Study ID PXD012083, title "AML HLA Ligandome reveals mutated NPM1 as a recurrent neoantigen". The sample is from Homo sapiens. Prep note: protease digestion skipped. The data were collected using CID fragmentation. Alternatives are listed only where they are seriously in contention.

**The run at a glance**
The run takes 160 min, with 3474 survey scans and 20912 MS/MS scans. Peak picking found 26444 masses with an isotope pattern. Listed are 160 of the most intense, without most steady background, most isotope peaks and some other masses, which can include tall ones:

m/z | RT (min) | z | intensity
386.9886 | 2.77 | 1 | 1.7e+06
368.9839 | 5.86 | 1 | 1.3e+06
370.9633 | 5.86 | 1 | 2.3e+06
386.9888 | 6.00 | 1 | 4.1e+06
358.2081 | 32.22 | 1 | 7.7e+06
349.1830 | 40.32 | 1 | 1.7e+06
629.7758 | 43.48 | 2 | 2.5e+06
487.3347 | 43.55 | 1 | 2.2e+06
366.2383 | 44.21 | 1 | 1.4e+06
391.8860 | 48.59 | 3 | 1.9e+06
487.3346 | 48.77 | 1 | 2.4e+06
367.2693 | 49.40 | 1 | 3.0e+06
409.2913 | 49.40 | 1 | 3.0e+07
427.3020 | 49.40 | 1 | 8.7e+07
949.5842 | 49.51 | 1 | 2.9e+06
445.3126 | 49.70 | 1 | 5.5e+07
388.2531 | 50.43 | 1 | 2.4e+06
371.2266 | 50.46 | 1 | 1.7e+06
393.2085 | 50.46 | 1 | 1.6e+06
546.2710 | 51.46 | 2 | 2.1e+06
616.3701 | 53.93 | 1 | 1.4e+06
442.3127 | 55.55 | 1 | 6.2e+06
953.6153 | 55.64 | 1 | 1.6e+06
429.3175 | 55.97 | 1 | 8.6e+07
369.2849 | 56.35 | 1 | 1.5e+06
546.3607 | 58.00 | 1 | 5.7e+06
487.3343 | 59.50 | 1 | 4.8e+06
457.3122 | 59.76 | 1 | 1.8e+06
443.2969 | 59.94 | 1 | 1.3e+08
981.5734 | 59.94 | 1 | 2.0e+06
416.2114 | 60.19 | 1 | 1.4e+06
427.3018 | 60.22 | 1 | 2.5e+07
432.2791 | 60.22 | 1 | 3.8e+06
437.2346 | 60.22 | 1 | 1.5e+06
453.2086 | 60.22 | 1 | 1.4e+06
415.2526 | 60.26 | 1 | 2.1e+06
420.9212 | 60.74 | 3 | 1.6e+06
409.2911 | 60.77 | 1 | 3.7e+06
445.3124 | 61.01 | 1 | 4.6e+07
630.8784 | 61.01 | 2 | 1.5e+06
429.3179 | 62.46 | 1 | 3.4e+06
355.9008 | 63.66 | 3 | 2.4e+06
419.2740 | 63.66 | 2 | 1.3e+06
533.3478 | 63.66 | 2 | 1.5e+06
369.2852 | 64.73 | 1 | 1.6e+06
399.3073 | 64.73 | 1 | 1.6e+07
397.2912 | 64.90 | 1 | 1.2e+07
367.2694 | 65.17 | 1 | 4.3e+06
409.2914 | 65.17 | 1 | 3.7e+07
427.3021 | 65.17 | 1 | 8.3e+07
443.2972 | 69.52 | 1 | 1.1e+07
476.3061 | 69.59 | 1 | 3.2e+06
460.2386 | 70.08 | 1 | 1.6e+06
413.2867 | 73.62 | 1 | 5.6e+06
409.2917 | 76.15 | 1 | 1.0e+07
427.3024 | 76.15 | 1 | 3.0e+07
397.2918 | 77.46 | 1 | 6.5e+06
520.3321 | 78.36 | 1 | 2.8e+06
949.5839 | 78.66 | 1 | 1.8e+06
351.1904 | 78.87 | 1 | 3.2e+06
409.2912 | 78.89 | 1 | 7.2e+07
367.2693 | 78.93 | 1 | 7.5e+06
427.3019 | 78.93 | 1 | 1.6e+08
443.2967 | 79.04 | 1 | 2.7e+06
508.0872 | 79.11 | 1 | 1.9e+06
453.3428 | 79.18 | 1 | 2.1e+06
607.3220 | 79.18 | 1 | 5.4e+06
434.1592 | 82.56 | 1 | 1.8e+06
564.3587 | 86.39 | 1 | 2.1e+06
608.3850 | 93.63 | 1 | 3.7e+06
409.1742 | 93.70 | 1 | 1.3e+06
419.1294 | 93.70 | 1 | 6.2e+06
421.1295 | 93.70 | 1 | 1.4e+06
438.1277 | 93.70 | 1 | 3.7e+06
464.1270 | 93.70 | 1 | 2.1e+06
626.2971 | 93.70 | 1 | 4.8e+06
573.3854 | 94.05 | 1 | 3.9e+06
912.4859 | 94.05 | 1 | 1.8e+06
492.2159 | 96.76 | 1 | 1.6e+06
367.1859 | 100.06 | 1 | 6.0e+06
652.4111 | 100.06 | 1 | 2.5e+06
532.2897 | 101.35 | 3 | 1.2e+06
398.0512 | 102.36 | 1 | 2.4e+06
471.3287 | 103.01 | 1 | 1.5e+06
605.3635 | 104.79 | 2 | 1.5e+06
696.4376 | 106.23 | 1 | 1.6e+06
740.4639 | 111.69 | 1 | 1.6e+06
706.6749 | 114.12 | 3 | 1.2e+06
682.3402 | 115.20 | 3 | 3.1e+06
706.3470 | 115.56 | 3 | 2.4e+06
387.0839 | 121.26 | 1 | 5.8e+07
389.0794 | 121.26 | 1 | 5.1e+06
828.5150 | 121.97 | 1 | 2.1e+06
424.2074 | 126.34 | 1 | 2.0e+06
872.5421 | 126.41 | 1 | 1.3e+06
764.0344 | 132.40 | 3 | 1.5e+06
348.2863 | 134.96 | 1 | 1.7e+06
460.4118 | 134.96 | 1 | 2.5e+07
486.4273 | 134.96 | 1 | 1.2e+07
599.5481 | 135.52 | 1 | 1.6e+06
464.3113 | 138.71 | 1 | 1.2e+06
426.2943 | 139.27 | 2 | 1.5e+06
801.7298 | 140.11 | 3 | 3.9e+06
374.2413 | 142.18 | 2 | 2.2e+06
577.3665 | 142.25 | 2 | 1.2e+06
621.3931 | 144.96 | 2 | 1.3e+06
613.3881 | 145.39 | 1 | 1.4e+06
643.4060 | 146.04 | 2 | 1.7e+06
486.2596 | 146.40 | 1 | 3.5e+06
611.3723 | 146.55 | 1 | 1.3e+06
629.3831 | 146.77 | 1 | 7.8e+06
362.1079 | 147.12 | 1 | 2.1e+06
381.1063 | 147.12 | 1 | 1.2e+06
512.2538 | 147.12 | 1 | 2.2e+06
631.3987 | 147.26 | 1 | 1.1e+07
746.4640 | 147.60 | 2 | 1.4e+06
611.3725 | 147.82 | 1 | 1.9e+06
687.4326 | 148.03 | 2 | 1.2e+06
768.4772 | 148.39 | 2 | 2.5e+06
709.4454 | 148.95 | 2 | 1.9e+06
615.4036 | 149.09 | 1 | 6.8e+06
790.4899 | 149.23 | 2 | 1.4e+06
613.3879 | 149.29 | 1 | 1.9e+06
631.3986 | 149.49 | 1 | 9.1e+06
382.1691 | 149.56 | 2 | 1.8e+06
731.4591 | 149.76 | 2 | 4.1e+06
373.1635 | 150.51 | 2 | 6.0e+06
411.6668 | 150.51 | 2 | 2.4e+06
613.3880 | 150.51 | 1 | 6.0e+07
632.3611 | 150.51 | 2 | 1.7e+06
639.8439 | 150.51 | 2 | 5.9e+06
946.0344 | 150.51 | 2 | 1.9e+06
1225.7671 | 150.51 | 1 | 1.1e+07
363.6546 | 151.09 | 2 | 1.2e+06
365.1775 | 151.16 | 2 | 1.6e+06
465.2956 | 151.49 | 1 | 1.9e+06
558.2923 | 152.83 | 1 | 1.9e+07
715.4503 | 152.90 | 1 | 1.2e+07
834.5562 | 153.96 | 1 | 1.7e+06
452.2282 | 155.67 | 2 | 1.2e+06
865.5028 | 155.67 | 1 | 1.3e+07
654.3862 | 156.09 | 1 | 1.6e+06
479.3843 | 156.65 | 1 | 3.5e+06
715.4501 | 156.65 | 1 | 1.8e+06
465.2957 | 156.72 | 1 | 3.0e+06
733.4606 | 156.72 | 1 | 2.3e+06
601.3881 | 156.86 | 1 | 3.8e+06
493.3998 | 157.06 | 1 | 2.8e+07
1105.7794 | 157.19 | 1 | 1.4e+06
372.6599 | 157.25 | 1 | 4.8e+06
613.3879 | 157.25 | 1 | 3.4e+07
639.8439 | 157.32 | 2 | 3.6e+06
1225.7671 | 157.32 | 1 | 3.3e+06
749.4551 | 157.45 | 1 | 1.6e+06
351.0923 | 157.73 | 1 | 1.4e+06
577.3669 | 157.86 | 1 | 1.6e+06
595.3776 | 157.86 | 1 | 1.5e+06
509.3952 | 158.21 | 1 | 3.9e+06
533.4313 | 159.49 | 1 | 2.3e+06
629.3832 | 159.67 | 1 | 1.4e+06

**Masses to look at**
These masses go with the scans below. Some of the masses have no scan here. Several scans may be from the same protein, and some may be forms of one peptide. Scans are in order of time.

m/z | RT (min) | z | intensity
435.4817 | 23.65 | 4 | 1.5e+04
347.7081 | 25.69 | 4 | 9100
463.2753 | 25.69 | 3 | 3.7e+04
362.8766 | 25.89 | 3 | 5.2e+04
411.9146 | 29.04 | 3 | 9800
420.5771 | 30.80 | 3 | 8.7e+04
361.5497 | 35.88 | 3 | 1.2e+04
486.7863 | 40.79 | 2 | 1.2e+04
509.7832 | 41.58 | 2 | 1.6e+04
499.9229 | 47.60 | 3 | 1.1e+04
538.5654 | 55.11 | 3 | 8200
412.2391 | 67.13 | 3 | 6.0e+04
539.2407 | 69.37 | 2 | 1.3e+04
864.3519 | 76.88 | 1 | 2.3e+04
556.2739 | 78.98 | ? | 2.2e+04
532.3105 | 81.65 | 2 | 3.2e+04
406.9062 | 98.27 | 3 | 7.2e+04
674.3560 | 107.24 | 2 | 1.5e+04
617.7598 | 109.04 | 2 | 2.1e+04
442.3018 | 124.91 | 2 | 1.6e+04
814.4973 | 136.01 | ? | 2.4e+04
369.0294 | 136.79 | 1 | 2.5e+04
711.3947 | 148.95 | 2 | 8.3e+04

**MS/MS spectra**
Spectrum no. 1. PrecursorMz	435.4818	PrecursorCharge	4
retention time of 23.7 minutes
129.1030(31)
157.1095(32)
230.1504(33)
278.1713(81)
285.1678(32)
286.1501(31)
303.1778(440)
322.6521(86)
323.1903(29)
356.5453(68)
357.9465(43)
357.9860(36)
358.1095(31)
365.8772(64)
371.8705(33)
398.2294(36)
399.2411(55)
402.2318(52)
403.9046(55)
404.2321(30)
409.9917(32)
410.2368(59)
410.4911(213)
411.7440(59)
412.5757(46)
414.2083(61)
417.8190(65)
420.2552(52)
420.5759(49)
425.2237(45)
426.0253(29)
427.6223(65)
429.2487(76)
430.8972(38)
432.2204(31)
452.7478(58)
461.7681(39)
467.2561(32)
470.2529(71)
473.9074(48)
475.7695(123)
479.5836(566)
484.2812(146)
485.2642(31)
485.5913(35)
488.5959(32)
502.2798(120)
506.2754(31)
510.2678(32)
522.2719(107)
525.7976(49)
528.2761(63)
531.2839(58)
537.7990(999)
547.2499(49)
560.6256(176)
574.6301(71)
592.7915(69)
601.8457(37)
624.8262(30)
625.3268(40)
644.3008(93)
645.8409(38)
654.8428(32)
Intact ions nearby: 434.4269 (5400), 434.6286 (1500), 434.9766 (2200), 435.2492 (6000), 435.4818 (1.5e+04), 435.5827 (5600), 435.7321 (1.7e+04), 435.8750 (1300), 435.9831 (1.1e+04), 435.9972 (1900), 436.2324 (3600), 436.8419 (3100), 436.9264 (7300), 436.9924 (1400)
Proposed peptides: {"RRLEQRQQPDEQR": 0.99}
Source protein: Heterogeneous nuclear ribonucleoprotein L (HNRNPL, P14866)
Peak identities: y_2 at 303.1778 | y_3 at 432.2204 | y_4 at 547.2499 | y_5 at 644.3008 | y_5 2+ at 322.6521 | y_9 2+ at 592.7915 | y_12 3+ at 528.2761 | b_2 2+ at 157.1095 | b_4 2+ at 278.1713 | b_6 2+ at 420.2552 | b_7 2+ at 484.2812 | b_7 3+ at 323.1903 | b_8 3+ at 365.8772 | b_9 3+ at 398.2294 | b_11 3+ at 479.5836 | b_12 3+ at 522.2719 | y_2-H2O at 285.1678 | y_2-NH3 at 286.1501 | y_3-H2O at 414.2083 | b_6-NH3 2+ at 411.7440 | b_7-NH3 2+ at 475.7695 | b_10-NH3 2+ at 645.8409

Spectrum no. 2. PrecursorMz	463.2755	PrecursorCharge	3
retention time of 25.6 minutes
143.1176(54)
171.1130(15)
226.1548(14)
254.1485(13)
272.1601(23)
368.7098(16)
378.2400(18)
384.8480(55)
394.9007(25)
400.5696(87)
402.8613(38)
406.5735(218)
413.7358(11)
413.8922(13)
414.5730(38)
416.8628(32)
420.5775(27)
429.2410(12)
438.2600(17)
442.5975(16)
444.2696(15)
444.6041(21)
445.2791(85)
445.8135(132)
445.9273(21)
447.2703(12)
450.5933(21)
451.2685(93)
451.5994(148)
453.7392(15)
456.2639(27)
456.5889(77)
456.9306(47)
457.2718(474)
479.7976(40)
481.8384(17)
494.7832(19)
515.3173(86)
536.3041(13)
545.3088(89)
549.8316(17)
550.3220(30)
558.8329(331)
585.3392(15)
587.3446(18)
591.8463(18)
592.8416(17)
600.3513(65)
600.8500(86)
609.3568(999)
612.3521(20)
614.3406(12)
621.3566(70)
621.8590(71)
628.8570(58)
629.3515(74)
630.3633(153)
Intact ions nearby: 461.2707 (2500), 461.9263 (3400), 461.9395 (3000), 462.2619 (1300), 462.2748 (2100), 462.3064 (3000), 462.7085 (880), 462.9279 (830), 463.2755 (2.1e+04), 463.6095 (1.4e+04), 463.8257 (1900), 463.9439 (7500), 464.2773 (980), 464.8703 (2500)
Proposed peptides: {"GLTSAGRKSRGLGK": 0.99}
Source protein: Large ribosomal subunit protein eL15 (RPL15, P61313)
Peak identities: y_9 2+ at 479.7976 | y_10 2+ at 515.3173 | y_11 2+ at 558.8329 | y_12 2+ at 609.3568 | y_12 3+ at 406.5735 | y_13 3+ at 444.2696 | b_2 at 171.1130 | b_3 at 272.1601 | b_11 2+ at 536.3041 | b_12 2+ at 592.8416 | b_13 2+ at 621.3566 | y_6-NH3 at 600.3513 | y_11-H2O 2+ at 549.8316 | y_11-NH3 2+ at 550.3220 | b_3-H2O at 254.1485 | b_13-H2O 2+ at 612.3521 | a_2 at 143.1176 | precursor-H2O 3+ at 457.2718 | y_13 3+ isotope at 444.6041 | b_13 2+ isotope at 621.8590

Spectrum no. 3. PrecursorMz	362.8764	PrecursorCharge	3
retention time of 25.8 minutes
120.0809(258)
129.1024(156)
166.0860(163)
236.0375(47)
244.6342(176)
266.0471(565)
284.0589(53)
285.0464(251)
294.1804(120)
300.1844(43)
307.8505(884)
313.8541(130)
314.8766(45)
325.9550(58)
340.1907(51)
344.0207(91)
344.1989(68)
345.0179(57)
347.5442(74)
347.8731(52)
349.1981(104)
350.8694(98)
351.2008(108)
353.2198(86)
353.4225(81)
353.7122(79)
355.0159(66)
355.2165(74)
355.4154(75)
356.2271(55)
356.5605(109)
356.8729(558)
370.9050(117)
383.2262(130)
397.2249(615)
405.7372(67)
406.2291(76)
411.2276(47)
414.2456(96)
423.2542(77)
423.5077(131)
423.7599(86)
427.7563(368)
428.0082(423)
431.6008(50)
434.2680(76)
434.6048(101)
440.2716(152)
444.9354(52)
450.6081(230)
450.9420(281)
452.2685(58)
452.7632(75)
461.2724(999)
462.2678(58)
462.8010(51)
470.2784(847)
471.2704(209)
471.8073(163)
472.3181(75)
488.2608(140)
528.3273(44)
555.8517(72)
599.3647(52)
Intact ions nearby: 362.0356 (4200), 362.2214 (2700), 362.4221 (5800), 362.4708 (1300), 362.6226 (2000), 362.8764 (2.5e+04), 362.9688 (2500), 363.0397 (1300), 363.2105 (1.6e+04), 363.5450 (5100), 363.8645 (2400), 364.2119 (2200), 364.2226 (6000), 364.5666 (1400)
Proposed peptides: {"SRGLGKGHKF": 0.99}
Source protein: Large ribosomal subunit protein eL15 (RPL15, P61313)
Peak identities: y_1 at 166.0860 | y_2 at 294.1804 | y_4 at 488.2608 | y_4 2+ at 244.6342 | b_4 at 414.2456 | b_5 at 471.2704 | b_6 at 599.3647 | b_6 2+ at 300.1844 | b_8 2+ at 397.2249 | b_9 2+ at 461.2724 | b_9-H2O 2+ at 452.2685 | b_9-NH3 2+ at 452.7632 | precursor-H2O 3+ at 356.8729 | internal GLGK at 356.2271 | immonium F at 120.0809

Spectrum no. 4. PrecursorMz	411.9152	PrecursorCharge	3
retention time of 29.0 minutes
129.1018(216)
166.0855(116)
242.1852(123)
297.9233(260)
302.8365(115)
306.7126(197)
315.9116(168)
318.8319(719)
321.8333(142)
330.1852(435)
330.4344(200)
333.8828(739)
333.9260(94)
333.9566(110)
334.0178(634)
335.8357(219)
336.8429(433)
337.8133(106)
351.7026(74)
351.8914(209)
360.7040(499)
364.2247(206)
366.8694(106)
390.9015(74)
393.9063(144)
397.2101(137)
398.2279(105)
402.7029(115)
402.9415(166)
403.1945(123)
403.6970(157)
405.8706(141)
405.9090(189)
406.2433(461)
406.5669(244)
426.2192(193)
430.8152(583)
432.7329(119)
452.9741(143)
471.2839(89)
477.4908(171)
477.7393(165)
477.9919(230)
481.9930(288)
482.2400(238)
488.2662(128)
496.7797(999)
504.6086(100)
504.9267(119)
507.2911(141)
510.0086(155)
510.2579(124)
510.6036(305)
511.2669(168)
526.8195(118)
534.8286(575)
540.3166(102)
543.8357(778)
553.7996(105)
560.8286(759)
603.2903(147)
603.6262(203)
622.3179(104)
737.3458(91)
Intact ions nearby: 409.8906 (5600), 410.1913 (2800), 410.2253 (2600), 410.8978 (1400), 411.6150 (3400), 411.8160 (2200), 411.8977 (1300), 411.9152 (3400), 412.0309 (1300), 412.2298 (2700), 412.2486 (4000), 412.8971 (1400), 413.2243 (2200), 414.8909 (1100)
Proposed peptides: {"IKKNKDNVKF": 0.99}
Source protein: Large ribosomal subunit protein eL38 (RPL38, P63173)
Peak identities: y_1 at 166.0855 | y_4 at 507.2911 | y_5 at 622.3179 | y_7 2+ at 432.7329 | y_8 2+ at 496.7797 | y_9 2+ at 560.8286 | b_2 at 242.1852 | b_5 2+ at 306.7126 | b_6 2+ at 364.2247 | b_9 2+ at 534.8286 | y_8-NH3 2+ at 488.2662 | precursor-H2O 3+ at 405.9090 | precursor-NH3 3+ at 406.2433

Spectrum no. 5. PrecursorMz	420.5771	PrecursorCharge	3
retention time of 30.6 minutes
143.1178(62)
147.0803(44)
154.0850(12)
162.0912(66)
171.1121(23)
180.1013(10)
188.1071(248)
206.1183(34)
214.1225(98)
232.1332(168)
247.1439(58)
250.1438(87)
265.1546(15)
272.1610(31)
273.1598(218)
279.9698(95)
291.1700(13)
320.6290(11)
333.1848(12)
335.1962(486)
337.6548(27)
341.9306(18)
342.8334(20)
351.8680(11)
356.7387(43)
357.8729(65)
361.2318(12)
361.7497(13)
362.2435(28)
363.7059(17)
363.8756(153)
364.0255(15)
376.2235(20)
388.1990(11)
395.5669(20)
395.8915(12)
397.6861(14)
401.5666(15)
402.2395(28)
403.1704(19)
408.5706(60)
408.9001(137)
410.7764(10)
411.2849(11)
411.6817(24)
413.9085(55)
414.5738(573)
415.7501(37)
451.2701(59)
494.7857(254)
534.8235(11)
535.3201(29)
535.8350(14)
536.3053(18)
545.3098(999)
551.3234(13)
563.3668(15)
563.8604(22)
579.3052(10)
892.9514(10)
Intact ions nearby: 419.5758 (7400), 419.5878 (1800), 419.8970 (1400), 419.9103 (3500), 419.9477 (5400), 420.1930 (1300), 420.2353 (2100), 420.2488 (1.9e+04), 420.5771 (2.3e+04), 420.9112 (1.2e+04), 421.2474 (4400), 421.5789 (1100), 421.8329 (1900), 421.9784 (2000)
Relative to scan 2, this peptide measures about 128.10 Da lighter. Shared peaks include that scan's b_2, b_3 and b_11 2+. Moved by the same mass, divided by the ion's charge: scan 2's y_9 2+ to 415.7501 (y_8 2+ here), y_10 2+ to 451.2701 (y_9 2+ here), y_11 2+ to 494.7857 (y_10 2+ here), y_12 2+ to 545.3098 (y_11 2+ here), y_12 3+ to 363.8756 (y_11 3+ here).
Proposed peptides: {"GLTSAGRKSRGLG": 0.99}
Source protein: Large ribosomal subunit protein eL15 (RPL15, P61313)
Peak identities: y_4 at 402.2395 | y_8 2+ at 415.7501 | y_9 2+ at 451.2701 | y_10 2+ at 494.7857 | y_11 2+ at 545.3098 | y_11 3+ at 363.8756 | b_2 at 171.1121 | b_3 at 272.1610 | b_11 2+ at 536.3053 | a_2 at 143.1178 | precursor-H2O 3+ at 414.5738

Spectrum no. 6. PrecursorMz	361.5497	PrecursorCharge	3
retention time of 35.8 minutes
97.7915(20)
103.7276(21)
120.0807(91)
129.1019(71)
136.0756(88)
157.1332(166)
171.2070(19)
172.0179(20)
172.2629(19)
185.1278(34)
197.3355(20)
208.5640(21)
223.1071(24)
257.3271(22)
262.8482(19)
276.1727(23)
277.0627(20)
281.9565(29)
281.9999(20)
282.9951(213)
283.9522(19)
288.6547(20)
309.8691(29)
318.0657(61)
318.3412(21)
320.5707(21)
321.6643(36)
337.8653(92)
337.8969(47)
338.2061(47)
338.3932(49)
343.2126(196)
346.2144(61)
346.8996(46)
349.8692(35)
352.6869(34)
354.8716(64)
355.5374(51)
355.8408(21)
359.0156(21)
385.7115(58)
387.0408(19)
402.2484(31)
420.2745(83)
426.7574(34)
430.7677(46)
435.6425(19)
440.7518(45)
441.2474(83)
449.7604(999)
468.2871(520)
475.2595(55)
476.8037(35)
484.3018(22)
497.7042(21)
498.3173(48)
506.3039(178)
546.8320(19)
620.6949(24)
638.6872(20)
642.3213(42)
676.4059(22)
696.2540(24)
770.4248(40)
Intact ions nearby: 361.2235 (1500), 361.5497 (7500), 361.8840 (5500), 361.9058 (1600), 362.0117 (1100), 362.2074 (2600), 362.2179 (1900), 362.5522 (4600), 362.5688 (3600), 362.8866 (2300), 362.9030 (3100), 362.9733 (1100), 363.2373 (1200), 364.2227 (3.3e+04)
Proposed peptides: {"AIKKYQKGF": 0.99}
Source protein: Probable rRNA-processing protein EBP2 (EBNA1BP2, Q99848)
Peak identities: y_2 at 223.1071 | y_5 at 642.3213 | y_5 2+ at 321.6643 | y_6 at 770.4248 | y_6 2+ at 385.7115 | y_7 2+ at 449.7604 | y_8 2+ at 506.3039 | b_2 at 185.1278 | b_7 2+ at 430.7677 | y_7-NH3 2+ at 441.2474 | a_2 at 157.1332 | immonium F at 120.0807 | immonium Y at 136.0756

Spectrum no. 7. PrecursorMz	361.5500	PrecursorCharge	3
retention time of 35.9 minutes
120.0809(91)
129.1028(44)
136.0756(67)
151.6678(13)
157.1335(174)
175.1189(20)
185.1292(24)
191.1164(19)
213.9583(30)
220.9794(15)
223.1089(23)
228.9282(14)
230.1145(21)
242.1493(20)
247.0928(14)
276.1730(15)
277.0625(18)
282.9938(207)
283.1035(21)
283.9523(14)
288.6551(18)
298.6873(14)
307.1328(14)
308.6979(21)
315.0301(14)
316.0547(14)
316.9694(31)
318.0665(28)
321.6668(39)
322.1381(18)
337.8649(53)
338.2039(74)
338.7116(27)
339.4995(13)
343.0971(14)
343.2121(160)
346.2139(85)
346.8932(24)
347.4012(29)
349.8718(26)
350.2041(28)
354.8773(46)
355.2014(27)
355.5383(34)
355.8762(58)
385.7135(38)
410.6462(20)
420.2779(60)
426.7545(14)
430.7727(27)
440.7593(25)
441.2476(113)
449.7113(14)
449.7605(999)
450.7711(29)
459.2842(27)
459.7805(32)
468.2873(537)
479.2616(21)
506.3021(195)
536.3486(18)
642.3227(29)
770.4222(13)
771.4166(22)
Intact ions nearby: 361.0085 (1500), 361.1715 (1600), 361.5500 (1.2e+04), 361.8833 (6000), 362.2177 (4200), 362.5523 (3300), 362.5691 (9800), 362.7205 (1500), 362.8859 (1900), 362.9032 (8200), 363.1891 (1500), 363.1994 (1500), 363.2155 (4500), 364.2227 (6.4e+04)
The same precursor as scan 6 and at about the same time. Shared peaks include scan 6's b_7 2+, y_2, y_5, y_5 2+, y_6, y_6 2+, y_7 2+ and y_8 2+.
Proposed peptides: {"AIKKYQKGF": 0.99}
Source protein: Probable rRNA-processing protein EBP2 (EBNA1BP2, Q99848)
Peak identities: y_2 at 223.1089 | y_4 at 479.2616 | y_5 at 642.3227 | y_5 2+ at 321.6668 | y_6 at 770.4222 | y_6 2+ at 385.7135 | y_7 2+ at 449.7605 | y_8 2+ at 506.3021 | b_2 at 185.1292 | b_7 2+ at 430.7727 | b_8 2+ at 459.2842 | y_7-NH3 2+ at 441.2476 | b_8-NH3 2+ at 450.7711 | a_2 at 157.1335 | precursor-NH3 3+ at 355.8762 | immonium F at 120.0809 | immonium Y at 136.0756

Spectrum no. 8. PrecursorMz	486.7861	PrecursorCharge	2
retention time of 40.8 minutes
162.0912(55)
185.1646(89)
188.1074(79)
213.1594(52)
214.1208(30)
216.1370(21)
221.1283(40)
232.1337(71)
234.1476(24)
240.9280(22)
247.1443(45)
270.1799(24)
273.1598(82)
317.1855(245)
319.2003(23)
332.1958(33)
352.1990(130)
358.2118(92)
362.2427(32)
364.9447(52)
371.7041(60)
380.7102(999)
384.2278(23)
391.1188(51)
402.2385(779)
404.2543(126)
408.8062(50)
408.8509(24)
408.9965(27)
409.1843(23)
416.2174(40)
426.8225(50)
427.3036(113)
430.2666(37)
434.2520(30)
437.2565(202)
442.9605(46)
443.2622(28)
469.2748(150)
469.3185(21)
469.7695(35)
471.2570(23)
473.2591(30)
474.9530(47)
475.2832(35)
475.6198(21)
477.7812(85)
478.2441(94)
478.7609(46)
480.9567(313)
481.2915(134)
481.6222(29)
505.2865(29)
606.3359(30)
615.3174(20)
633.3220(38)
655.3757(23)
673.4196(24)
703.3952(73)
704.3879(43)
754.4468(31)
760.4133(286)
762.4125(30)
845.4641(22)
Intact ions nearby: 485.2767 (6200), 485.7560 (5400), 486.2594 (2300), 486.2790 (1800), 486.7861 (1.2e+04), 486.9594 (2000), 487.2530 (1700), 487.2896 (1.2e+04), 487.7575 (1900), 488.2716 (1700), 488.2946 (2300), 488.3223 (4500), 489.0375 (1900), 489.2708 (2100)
Proposed peptides: {"VLGPTAMRK": 0.99}
Source protein: Myeloperoxidase (MPO, P05164)
Peak identities: y_3 at 434.2520 | y_4 at 505.2865 | y_5 at 606.3359 | y_6 at 703.3952 | y_6 2+ at 352.1990 | y_7 at 760.4133 | y_7 2+ at 380.7102 | y_8 2+ at 437.2565 | b_2 at 213.1594 | b_3 at 270.1799 | y_7-H2O 2+ at 371.7041 | a_2 at 185.1646 | precursor-H2O 2+ at 477.7812

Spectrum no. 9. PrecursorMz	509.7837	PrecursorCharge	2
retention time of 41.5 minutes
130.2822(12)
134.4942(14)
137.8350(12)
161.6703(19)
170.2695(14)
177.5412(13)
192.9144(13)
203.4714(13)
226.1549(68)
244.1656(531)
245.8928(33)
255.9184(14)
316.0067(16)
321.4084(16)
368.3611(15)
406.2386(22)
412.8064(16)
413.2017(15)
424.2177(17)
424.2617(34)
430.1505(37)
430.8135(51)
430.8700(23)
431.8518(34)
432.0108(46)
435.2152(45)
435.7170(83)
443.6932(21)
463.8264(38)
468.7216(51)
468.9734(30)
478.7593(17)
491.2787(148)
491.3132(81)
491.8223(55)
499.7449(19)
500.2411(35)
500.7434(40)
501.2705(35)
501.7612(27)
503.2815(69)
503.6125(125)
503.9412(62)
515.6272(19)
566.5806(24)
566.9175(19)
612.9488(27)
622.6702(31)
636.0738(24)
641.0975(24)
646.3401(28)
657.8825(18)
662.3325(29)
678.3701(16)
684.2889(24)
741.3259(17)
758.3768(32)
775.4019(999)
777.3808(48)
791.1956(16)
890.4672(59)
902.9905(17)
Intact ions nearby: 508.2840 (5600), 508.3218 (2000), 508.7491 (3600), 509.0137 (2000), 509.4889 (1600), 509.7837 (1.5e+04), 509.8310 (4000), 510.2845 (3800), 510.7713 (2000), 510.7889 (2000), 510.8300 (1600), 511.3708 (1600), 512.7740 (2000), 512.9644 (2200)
Proposed peptides: {"KLMSTVDPK": 0.95}
Source protein: Serine/arginine-rich splicing factor 11 (SRSF11, Q05519)
Peak identities: y_2 at 244.1656 | y_6 at 646.3401 | y_7 at 777.3808 | y_8 at 890.4672 | b_7 at 775.4019 | y_2-H2O at 226.1549 | b_7-NH3 at 758.3768 | precursor-NH3 2+ at 501.2705 | internal TVDP at 413.2017

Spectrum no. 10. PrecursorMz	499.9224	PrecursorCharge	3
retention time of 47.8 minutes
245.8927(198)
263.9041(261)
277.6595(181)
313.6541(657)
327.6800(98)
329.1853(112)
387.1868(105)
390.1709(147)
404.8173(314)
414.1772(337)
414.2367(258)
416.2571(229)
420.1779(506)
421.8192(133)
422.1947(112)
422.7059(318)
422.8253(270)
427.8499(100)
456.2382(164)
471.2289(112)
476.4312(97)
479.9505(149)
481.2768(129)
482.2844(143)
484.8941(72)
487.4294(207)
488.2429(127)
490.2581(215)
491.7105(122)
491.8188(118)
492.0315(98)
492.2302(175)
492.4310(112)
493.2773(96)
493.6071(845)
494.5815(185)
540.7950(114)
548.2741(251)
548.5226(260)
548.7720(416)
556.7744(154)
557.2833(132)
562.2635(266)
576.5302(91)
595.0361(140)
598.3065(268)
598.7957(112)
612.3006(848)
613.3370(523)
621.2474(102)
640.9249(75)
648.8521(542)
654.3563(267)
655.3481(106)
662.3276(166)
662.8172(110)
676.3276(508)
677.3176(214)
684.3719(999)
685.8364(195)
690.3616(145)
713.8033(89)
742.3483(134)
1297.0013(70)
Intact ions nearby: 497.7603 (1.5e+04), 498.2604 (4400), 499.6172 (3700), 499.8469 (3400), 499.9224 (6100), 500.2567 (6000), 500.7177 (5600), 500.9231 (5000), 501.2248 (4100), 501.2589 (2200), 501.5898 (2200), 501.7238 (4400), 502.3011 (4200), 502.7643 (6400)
Proposed peptides: {"[-17.0265]-QSRRDFAPPGQQK": 0.99}
Source protein: Voltage-gated monoatomic cation channel TMEM109 (TMEM109, Q9BVC6)
Peak identities: y_6 at 654.3563 | y_6 2+ at 327.6800 | b_5 2+ at 313.6541 | b_6 2+ at 387.1868 | b_7 2+ at 422.7059 | b_8 2+ at 471.2289 | b_10 2+ at 548.2741 | b_11 2+ at 612.3006 | b_12 2+ at 676.3276

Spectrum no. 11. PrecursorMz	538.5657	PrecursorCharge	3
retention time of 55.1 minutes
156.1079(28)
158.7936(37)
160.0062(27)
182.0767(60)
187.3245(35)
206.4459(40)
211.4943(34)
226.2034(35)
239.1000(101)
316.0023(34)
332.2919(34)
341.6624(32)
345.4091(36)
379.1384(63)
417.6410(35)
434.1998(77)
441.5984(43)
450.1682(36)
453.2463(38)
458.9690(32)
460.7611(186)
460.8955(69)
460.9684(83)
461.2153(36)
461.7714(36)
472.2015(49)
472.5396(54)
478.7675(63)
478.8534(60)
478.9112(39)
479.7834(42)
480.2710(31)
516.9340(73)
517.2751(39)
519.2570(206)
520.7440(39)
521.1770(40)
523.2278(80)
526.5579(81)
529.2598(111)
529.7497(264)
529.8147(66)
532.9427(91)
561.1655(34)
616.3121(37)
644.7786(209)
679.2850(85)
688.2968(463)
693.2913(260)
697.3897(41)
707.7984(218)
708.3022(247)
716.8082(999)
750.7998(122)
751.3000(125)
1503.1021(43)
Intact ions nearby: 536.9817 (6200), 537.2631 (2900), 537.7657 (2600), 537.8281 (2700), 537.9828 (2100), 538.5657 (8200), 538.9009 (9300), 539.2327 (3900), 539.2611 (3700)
Proposed peptides: {"LDYDHGSRSQESGY": 0.90}
Source protein: Matrin-3 (MATR3, P43243)
Peak identities: y_2 at 239.1000 | y_12 2+ at 693.2913 | y_13 2+ at 750.7998 | b_11 2+ at 644.7786 | b_12 2+ at 688.2968 | b_13 2+ at 716.8082 | b_12-H2O 2+ at 679.2850 | b_13-H2O 2+ at 707.7984 | b_13-NH3 2+ at 708.3022 | y_13 2+ isotope at 751.3000

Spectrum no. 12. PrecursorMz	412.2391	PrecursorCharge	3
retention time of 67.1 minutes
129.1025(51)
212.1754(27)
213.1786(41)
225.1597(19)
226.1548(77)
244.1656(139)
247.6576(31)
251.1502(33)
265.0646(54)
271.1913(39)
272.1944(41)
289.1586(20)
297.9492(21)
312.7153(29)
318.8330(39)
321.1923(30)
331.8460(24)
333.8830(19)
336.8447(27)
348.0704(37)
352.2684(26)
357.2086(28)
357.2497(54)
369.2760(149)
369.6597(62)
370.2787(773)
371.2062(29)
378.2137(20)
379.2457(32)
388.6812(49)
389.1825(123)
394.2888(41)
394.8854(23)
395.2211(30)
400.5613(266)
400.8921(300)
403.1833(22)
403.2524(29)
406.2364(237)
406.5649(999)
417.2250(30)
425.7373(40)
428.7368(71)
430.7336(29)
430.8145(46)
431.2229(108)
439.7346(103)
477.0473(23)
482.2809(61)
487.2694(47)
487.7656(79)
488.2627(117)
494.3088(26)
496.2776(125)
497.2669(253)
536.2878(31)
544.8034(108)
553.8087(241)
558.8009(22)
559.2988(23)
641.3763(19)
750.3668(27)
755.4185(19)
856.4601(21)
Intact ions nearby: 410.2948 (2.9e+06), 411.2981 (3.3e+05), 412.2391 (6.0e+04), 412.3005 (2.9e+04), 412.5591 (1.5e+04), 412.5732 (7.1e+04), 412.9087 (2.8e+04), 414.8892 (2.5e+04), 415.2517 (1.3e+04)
Proposed peptides: {"KLHTNFHIPK": 0.99}
Source protein: Tyrosine-protein kinase BAZ1B (BAZ1B, Q9UIG0)
Peak identities: y_2 at 244.1656 | y_3 at 357.2497 | y_4 at 494.3088 | y_4 2+ at 247.6576 | y_5 at 641.3763 | y_5 2+ at 321.1923 | y_6 at 755.4185 | y_6 2+ at 378.2137 | y_7 at 856.4601 | y_7 2+ at 428.7368 | y_8 2+ at 497.2669 | y_8 3+ at 331.8460 | y_9 2+ at 553.8087 | b_3 at 379.2457 | b_6 2+ at 371.2062 | b_7 2+ at 439.7346 | b_8 2+ at 496.2776 | b_9 2+ at 544.8034 | y_1-H2O at 129.1025 | y_2-H2O at 226.1548 | y_8-H2O 2+ at 488.2627 | b_2-NH3 at 225.1597 | b_5-NH3 2+ at 289.1586 | b_7-H2O 2+ at 430.7336 | b_7-NH3 2+ at 431.2229 | b_8-H2O 2+ at 487.2694 | b_8-NH3 2+ at 487.7656 | b_9-NH3 2+ at 536.2878 | precursor-H2O 3+ at 406.2364 | precursor-NH3 3+ at 406.5649 | internal LH at 251.1502

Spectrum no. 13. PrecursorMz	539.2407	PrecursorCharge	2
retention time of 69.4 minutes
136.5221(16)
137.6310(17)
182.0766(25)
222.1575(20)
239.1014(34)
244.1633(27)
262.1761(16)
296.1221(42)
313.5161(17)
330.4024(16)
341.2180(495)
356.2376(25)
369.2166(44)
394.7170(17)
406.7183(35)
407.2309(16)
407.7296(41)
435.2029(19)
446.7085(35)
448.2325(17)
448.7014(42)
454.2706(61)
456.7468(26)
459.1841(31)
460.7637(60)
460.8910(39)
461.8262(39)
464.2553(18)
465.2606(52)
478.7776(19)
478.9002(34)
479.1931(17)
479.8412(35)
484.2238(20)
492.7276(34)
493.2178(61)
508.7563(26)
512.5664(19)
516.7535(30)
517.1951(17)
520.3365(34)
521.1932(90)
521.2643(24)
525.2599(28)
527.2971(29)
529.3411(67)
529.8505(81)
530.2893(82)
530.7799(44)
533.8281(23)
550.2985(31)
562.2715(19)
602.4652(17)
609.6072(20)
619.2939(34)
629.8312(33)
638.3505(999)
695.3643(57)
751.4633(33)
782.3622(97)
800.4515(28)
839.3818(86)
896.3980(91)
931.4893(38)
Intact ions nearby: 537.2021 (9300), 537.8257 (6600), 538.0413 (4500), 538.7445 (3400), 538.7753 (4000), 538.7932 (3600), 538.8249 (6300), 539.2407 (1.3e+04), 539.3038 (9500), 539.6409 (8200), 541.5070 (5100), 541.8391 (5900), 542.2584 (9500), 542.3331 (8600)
Proposed peptides: {"RGAYGGGYGGY": 0.90}
Source protein: Heterogeneous nuclear ribonucleoprotein H (HNRNPH1, P31943) (or a close relative)
Peak identities: y_2 at 239.1014 | y_3 at 296.1221 | y_4 at 459.1841 | b_4 at 448.2325 | b_6 at 562.2715 | b_7 at 619.2939 | b_8 at 782.3622 | b_9 at 839.3818 | b_10 at 896.3980 | b_10 2+ at 448.7014

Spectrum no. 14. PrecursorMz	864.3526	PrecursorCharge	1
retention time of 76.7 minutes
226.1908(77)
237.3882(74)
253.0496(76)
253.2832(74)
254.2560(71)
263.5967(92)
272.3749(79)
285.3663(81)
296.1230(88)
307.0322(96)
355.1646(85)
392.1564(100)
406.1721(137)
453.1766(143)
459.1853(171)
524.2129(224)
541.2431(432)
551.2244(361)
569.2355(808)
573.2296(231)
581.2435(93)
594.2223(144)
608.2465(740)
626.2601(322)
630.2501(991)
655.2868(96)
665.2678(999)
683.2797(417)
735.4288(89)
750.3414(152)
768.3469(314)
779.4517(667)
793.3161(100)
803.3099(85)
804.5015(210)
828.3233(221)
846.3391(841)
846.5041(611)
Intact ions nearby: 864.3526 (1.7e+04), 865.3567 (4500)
Compared with scan 13, this peptide measures about 213.12 Da lighter. Recurring here: scan 13's y_3 and y_4. Moved by the same mass: scan 13's b_7 to 406.1721 (b_5 here), b_8 to 569.2355 (b_6 here), b_9 to 626.2601 (b_7 here), b_10 to 683.2797 (b_8 here).
Proposed peptides: {"AYGGGYGGY": 0.99}
Source protein: Heterogeneous nuclear ribonucleoprotein H (HNRNPH1, P31943) (or a close relative)
Peak identities: y_3 at 296.1230 | y_4 at 459.1853 | y_6 at 573.2296 | y_7 at 630.2501 | y_8 at 793.3161 | b_5 at 406.1721 | b_6 at 569.2355 | b_7 at 626.2601 | b_8 at 683.2797 | b_6-H2O at 551.2244 | b_7-H2O at 608.2465 | b_8-H2O at 665.2678 | a_6 at 541.2431 | a_8 at 655.2868 | precursor-H2O at 846.3391

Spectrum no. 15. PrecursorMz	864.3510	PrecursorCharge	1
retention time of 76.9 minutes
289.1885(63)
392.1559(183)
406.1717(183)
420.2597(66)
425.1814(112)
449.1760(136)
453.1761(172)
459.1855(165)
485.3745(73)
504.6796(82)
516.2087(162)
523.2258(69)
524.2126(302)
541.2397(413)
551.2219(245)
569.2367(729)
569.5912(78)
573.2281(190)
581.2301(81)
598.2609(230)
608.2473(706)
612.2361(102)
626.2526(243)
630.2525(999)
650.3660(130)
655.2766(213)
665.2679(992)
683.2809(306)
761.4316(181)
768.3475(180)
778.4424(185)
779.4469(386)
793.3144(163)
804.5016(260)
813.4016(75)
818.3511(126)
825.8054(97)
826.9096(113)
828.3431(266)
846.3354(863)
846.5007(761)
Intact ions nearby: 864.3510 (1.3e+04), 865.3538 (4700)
Same precursor as scan 14 and at about the same time. Recurring here: that scan's b_5, b_6, b_7, b_8, y_4, y_6, y_7 and y_8.
Proposed peptides: {"AYGGGYGGY": 0.99}
Source protein: Heterogeneous nuclear ribonucleoprotein H (HNRNPH1, P31943) (or a close relative)
Peak identities: y_4 at 459.1855 | y_5 at 516.2087 | y_6 at 573.2281 | y_7 at 630.2525 | y_8 at 793.3144 | b_5 at 406.1717 | b_6 at 569.2367 | b_7 at 626.2526 | b_8 at 683.2809 | b_6-H2O at 551.2219 | b_7-H2O at 608.2473 | b_8-H2O at 665.2679 | a_6 at 541.2397 | a_7 at 598.2609 | precursor-H2O at 846.3354

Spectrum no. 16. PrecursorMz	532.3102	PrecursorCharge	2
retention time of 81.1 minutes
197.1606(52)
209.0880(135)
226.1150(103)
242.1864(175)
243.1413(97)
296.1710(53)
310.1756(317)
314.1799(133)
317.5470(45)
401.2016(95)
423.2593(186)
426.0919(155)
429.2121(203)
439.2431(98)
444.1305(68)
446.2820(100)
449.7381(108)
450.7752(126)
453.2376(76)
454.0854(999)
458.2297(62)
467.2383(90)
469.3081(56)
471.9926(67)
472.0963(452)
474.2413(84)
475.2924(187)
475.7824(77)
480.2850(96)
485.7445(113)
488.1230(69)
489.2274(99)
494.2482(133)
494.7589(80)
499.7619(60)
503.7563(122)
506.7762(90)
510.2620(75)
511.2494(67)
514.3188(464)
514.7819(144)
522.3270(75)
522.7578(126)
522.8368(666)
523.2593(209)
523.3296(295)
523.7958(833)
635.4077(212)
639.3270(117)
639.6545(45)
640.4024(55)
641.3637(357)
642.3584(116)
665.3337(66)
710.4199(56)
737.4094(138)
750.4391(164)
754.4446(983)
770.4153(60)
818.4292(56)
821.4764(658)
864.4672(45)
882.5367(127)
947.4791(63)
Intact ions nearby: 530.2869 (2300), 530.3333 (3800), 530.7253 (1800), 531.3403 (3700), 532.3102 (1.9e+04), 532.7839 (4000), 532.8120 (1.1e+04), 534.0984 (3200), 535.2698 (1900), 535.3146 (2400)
Proposed peptides: {"NKADVILKY": 0.99}
Source protein: Eukaryotic translation initiation factor 1A, Y-chromosomal (EIF1AY, O14602) (or a close relative)
Peak identities: y_2 at 310.1756 | y_3 at 423.2593 | y_5 at 635.4077 | y_6 at 750.4391 | y_7 at 821.4764 | y_8 2+ at 475.2924 | b_2 at 243.1413 | b_3 at 314.1799 | b_4 at 429.2121 | b_6 at 641.3637 | b_7 at 754.4446 | b_8 at 882.5367 | b_2-NH3 at 226.1150 | b_3-H2O at 296.1710 | b_5-H2O at 510.2620 | b_5-NH3 at 511.2494 | b_7-NH3 at 737.4094 | precursor-NH3 2+ at 523.7958 | internal LK at 242.1864

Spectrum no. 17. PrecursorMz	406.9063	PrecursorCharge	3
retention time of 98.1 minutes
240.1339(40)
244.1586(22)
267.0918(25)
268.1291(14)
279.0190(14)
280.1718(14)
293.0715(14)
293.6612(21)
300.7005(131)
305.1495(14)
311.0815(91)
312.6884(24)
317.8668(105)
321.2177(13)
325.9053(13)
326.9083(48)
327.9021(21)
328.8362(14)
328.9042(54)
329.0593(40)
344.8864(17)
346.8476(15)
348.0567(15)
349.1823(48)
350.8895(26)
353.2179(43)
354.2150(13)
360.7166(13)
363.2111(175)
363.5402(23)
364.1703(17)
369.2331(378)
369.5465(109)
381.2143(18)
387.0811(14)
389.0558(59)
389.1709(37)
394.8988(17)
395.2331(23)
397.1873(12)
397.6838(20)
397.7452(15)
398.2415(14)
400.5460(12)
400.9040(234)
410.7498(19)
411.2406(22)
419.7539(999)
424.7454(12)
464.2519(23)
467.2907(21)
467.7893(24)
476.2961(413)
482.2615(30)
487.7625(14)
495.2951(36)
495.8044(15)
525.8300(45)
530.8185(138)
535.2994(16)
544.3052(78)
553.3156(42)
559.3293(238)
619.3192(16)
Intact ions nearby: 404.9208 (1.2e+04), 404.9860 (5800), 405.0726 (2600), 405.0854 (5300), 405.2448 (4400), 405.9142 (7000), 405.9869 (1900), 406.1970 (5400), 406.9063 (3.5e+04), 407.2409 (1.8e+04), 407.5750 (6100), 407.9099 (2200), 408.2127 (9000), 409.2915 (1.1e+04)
Proposed peptides: {"[-17.0265]-QGVLTHGRVRL": 0.99}
Source protein: Small ribosomal subunit protein eS6 (RPS6, P62753)
Peak identities: y_5 2+ at 300.7005 | y_6 2+ at 369.2331 | y_7 2+ at 419.7539 | y_8 2+ at 476.2961 | y_8 3+ at 317.8668 | y_9 2+ at 525.8300 | y_9 3+ at 350.8895 | b_3 at 268.1291 | b_4 at 381.2143 | b_5 at 482.2615 | b_6 at 619.3192 | b_10 2+ at 544.3052 | y_6-NH3 2+ at 360.7166 | y_7-H2O 2+ at 410.7498 | y_7-NH3 2+ at 411.2406 | y_8-H2O 2+ at 467.2907 | b_5-H2O at 464.2519 | b_10-H2O 2+ at 535.2994 | a_3 at 240.1339 | a_4 at 353.2179 | precursor-H2O 3+ at 400.9040 | y_8-H2O 2+ isotope at 467.7893

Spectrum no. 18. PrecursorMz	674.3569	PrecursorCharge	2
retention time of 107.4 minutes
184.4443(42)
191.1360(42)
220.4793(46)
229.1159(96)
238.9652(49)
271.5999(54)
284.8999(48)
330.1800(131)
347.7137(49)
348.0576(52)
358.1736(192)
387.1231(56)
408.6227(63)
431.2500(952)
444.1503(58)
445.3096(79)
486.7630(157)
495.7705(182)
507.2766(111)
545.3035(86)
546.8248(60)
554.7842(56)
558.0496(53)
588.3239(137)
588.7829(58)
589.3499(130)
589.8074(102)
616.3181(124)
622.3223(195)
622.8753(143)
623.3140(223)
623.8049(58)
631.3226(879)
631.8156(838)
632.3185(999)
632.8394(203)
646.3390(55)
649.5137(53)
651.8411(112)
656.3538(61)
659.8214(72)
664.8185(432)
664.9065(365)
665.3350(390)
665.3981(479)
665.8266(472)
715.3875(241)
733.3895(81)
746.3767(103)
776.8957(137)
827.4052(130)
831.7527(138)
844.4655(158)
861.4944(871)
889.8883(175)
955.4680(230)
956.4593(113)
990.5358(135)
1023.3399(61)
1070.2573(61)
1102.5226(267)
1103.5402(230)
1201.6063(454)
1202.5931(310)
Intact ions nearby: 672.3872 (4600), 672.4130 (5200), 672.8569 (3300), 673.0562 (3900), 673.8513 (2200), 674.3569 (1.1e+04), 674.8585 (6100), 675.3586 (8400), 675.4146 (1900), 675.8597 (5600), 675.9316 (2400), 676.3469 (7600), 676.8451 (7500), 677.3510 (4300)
Proposed peptides: {"[-17.0265]-QFVEPSRQFVK": 0.99}
Source protein: Protein transport protein Sec61 subunit gamma (SEC61G, P60059)
Peak identities: y_7 at 861.4944 | y_7 2+ at 431.2500 | y_8 at 990.5358 | y_8 2+ at 495.7705 | y_9 2+ at 545.3035 | b_3 at 358.1736 | b_7 at 827.4052 | b_8 at 955.4680 | b_9 at 1102.5226 | b_10 at 1201.6063 | y_7-NH3 at 844.4655 | y_8-H2O 2+ at 486.7630 | a_3 at 330.1800 | internal PSRQF at 616.3181 | internal PSRQFV at 715.3875

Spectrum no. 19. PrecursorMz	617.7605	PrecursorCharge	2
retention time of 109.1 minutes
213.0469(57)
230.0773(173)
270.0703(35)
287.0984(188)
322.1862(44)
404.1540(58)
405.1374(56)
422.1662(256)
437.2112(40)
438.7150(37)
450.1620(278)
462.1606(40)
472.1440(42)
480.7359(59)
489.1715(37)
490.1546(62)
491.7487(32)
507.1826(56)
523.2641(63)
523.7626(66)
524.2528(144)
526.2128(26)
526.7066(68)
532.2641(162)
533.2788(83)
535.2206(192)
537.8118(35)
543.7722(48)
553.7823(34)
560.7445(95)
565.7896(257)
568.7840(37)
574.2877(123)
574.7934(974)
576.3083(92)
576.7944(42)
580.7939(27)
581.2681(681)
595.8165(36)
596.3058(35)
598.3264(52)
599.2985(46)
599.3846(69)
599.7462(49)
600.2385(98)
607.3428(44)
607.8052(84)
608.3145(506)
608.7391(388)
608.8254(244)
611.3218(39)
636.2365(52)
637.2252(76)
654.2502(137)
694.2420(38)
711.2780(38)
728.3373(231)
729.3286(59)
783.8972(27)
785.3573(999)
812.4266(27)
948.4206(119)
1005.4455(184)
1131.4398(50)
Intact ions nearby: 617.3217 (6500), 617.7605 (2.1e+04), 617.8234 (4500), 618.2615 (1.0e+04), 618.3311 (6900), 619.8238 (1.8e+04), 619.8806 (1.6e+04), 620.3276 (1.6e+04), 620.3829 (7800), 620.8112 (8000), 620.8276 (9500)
Proposed peptides: {"NDGYGFGSDRF": 0.99}
Source protein: Heterogeneous nuclear ribonucleoprotein H (HNRNPH1, P31943) (or a close relative)
Peak identities: y_2 at 322.1862 | y_3 at 437.2112 | y_4 at 524.2528 | y_5 at 581.2681 | y_6 at 728.3373 | y_7 at 785.3573 | y_8 at 948.4206 | y_9 at 1005.4455 | y_10 2+ at 560.7445 | b_2 at 230.0773 | b_3 at 287.0984 | b_4 at 450.1620 | b_5 at 507.1826 | b_6 at 654.2502 | b_7 at 711.2780 | b_10 2+ at 535.2206 | b_3-NH3 at 270.0703 | b_5-H2O at 489.1715 | b_5-NH3 at 490.1546 | b_6-H2O at 636.2365 | b_6-NH3 at 637.2252 | b_7-NH3 at 694.2420 | b_10-H2O 2+ at 526.2128 | b_10-NH3 2+ at 526.7066 | a_4 at 422.1662

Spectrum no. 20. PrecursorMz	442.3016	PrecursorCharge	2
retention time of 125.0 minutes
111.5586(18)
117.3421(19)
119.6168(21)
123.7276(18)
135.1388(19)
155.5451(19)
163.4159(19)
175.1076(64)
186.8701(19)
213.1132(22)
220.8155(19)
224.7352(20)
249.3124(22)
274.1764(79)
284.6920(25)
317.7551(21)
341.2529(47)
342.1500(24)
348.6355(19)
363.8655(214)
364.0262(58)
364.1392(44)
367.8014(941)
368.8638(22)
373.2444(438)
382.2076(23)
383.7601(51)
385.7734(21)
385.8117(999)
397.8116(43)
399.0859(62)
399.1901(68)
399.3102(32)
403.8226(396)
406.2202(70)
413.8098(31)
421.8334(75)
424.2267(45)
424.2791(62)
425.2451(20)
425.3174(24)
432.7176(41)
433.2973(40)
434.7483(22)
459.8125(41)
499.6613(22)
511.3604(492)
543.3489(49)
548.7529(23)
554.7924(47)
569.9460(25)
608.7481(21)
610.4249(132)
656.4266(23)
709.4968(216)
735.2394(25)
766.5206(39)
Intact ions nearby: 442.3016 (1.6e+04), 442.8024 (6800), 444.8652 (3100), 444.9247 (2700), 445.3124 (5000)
Proposed peptides: {"KVLGIVVGV": 0.99}
Source protein: CCR4-NOT transcription complex subunit 1 (CNOT1, A5YKK6)
Peak identities: y_2 at 175.1076 | y_3 at 274.1764 | y_4 at 373.2444 | y_6 at 543.3489 | y_7 at 656.4266 | b_3 at 341.2529 | b_5 at 511.3604 | b_6 at 610.4249 | b_7 at 709.4968 | b_8 at 766.5206 | b_8 2+ at 383.7601 | precursor-H2O 2+ at 433.2973

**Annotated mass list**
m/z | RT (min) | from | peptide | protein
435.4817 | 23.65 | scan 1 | RRLEQRQQPDEQR | HNRNPL
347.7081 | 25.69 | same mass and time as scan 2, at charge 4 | GLTSAGRKSRGLGK | RPL15
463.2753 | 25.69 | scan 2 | GLTSAGRKSRGLGK | RPL15
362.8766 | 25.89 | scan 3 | SRGLGKGHKF | RPL15
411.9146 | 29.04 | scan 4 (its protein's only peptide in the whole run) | IKKNKDNVKF | RPL38 (rests on one peptide)
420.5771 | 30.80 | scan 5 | GLTSAGRKSRGLG | RPL15
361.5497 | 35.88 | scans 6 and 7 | AIKKYQKGF | EBNA1BP2
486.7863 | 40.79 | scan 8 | VLGPTAMRK | MPO
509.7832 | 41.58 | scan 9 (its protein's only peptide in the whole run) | KLMSTVDPK | SRSF11 (rests on one peptide)
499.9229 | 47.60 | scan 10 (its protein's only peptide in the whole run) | [-17.0265]-QSRRDFAPPGQQK | TMEM109 (rests on one peptide)
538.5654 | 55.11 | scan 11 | LDYDHGSRSQESGY | MATR3
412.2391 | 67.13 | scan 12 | KLHTNFHIPK | BAZ1B
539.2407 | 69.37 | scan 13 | RGAYGGGYGGY | HNRNPH1 (or a close relative)
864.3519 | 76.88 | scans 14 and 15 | AYGGGYGGY | HNRNPH1 (or a close relative)
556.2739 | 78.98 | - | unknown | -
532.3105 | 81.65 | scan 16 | NKADVILKY | EIF1AY (or a close relative)
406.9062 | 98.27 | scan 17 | [-17.0265]-QGVLTHGRVRL | RPS6
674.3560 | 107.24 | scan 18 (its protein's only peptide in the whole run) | [-17.0265]-QFVEPSRQFVK | SEC61G (rests on one peptide)
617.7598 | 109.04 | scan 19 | NDGYGFGSDRF | HNRNPH1 (or a close relative)
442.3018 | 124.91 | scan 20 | KVLGIVVGV | CNOT1
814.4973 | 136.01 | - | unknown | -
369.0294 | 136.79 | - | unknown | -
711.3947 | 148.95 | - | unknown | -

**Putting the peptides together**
- Scans 2, 3 and 5: 3 peptides of Large ribosomal subunit protein eL15 (RPL15, P61313). These scans cover residues 163-180 of its 204 residues.
- Scans 13, 14, 15 and 19: 3 peptides of Heterogeneous nuclear ribonucleoprotein H (HNRNPH1, P31943). These scans cover residues 233-243 and 250-260 of its 449 residues. Each could also come from a close relative.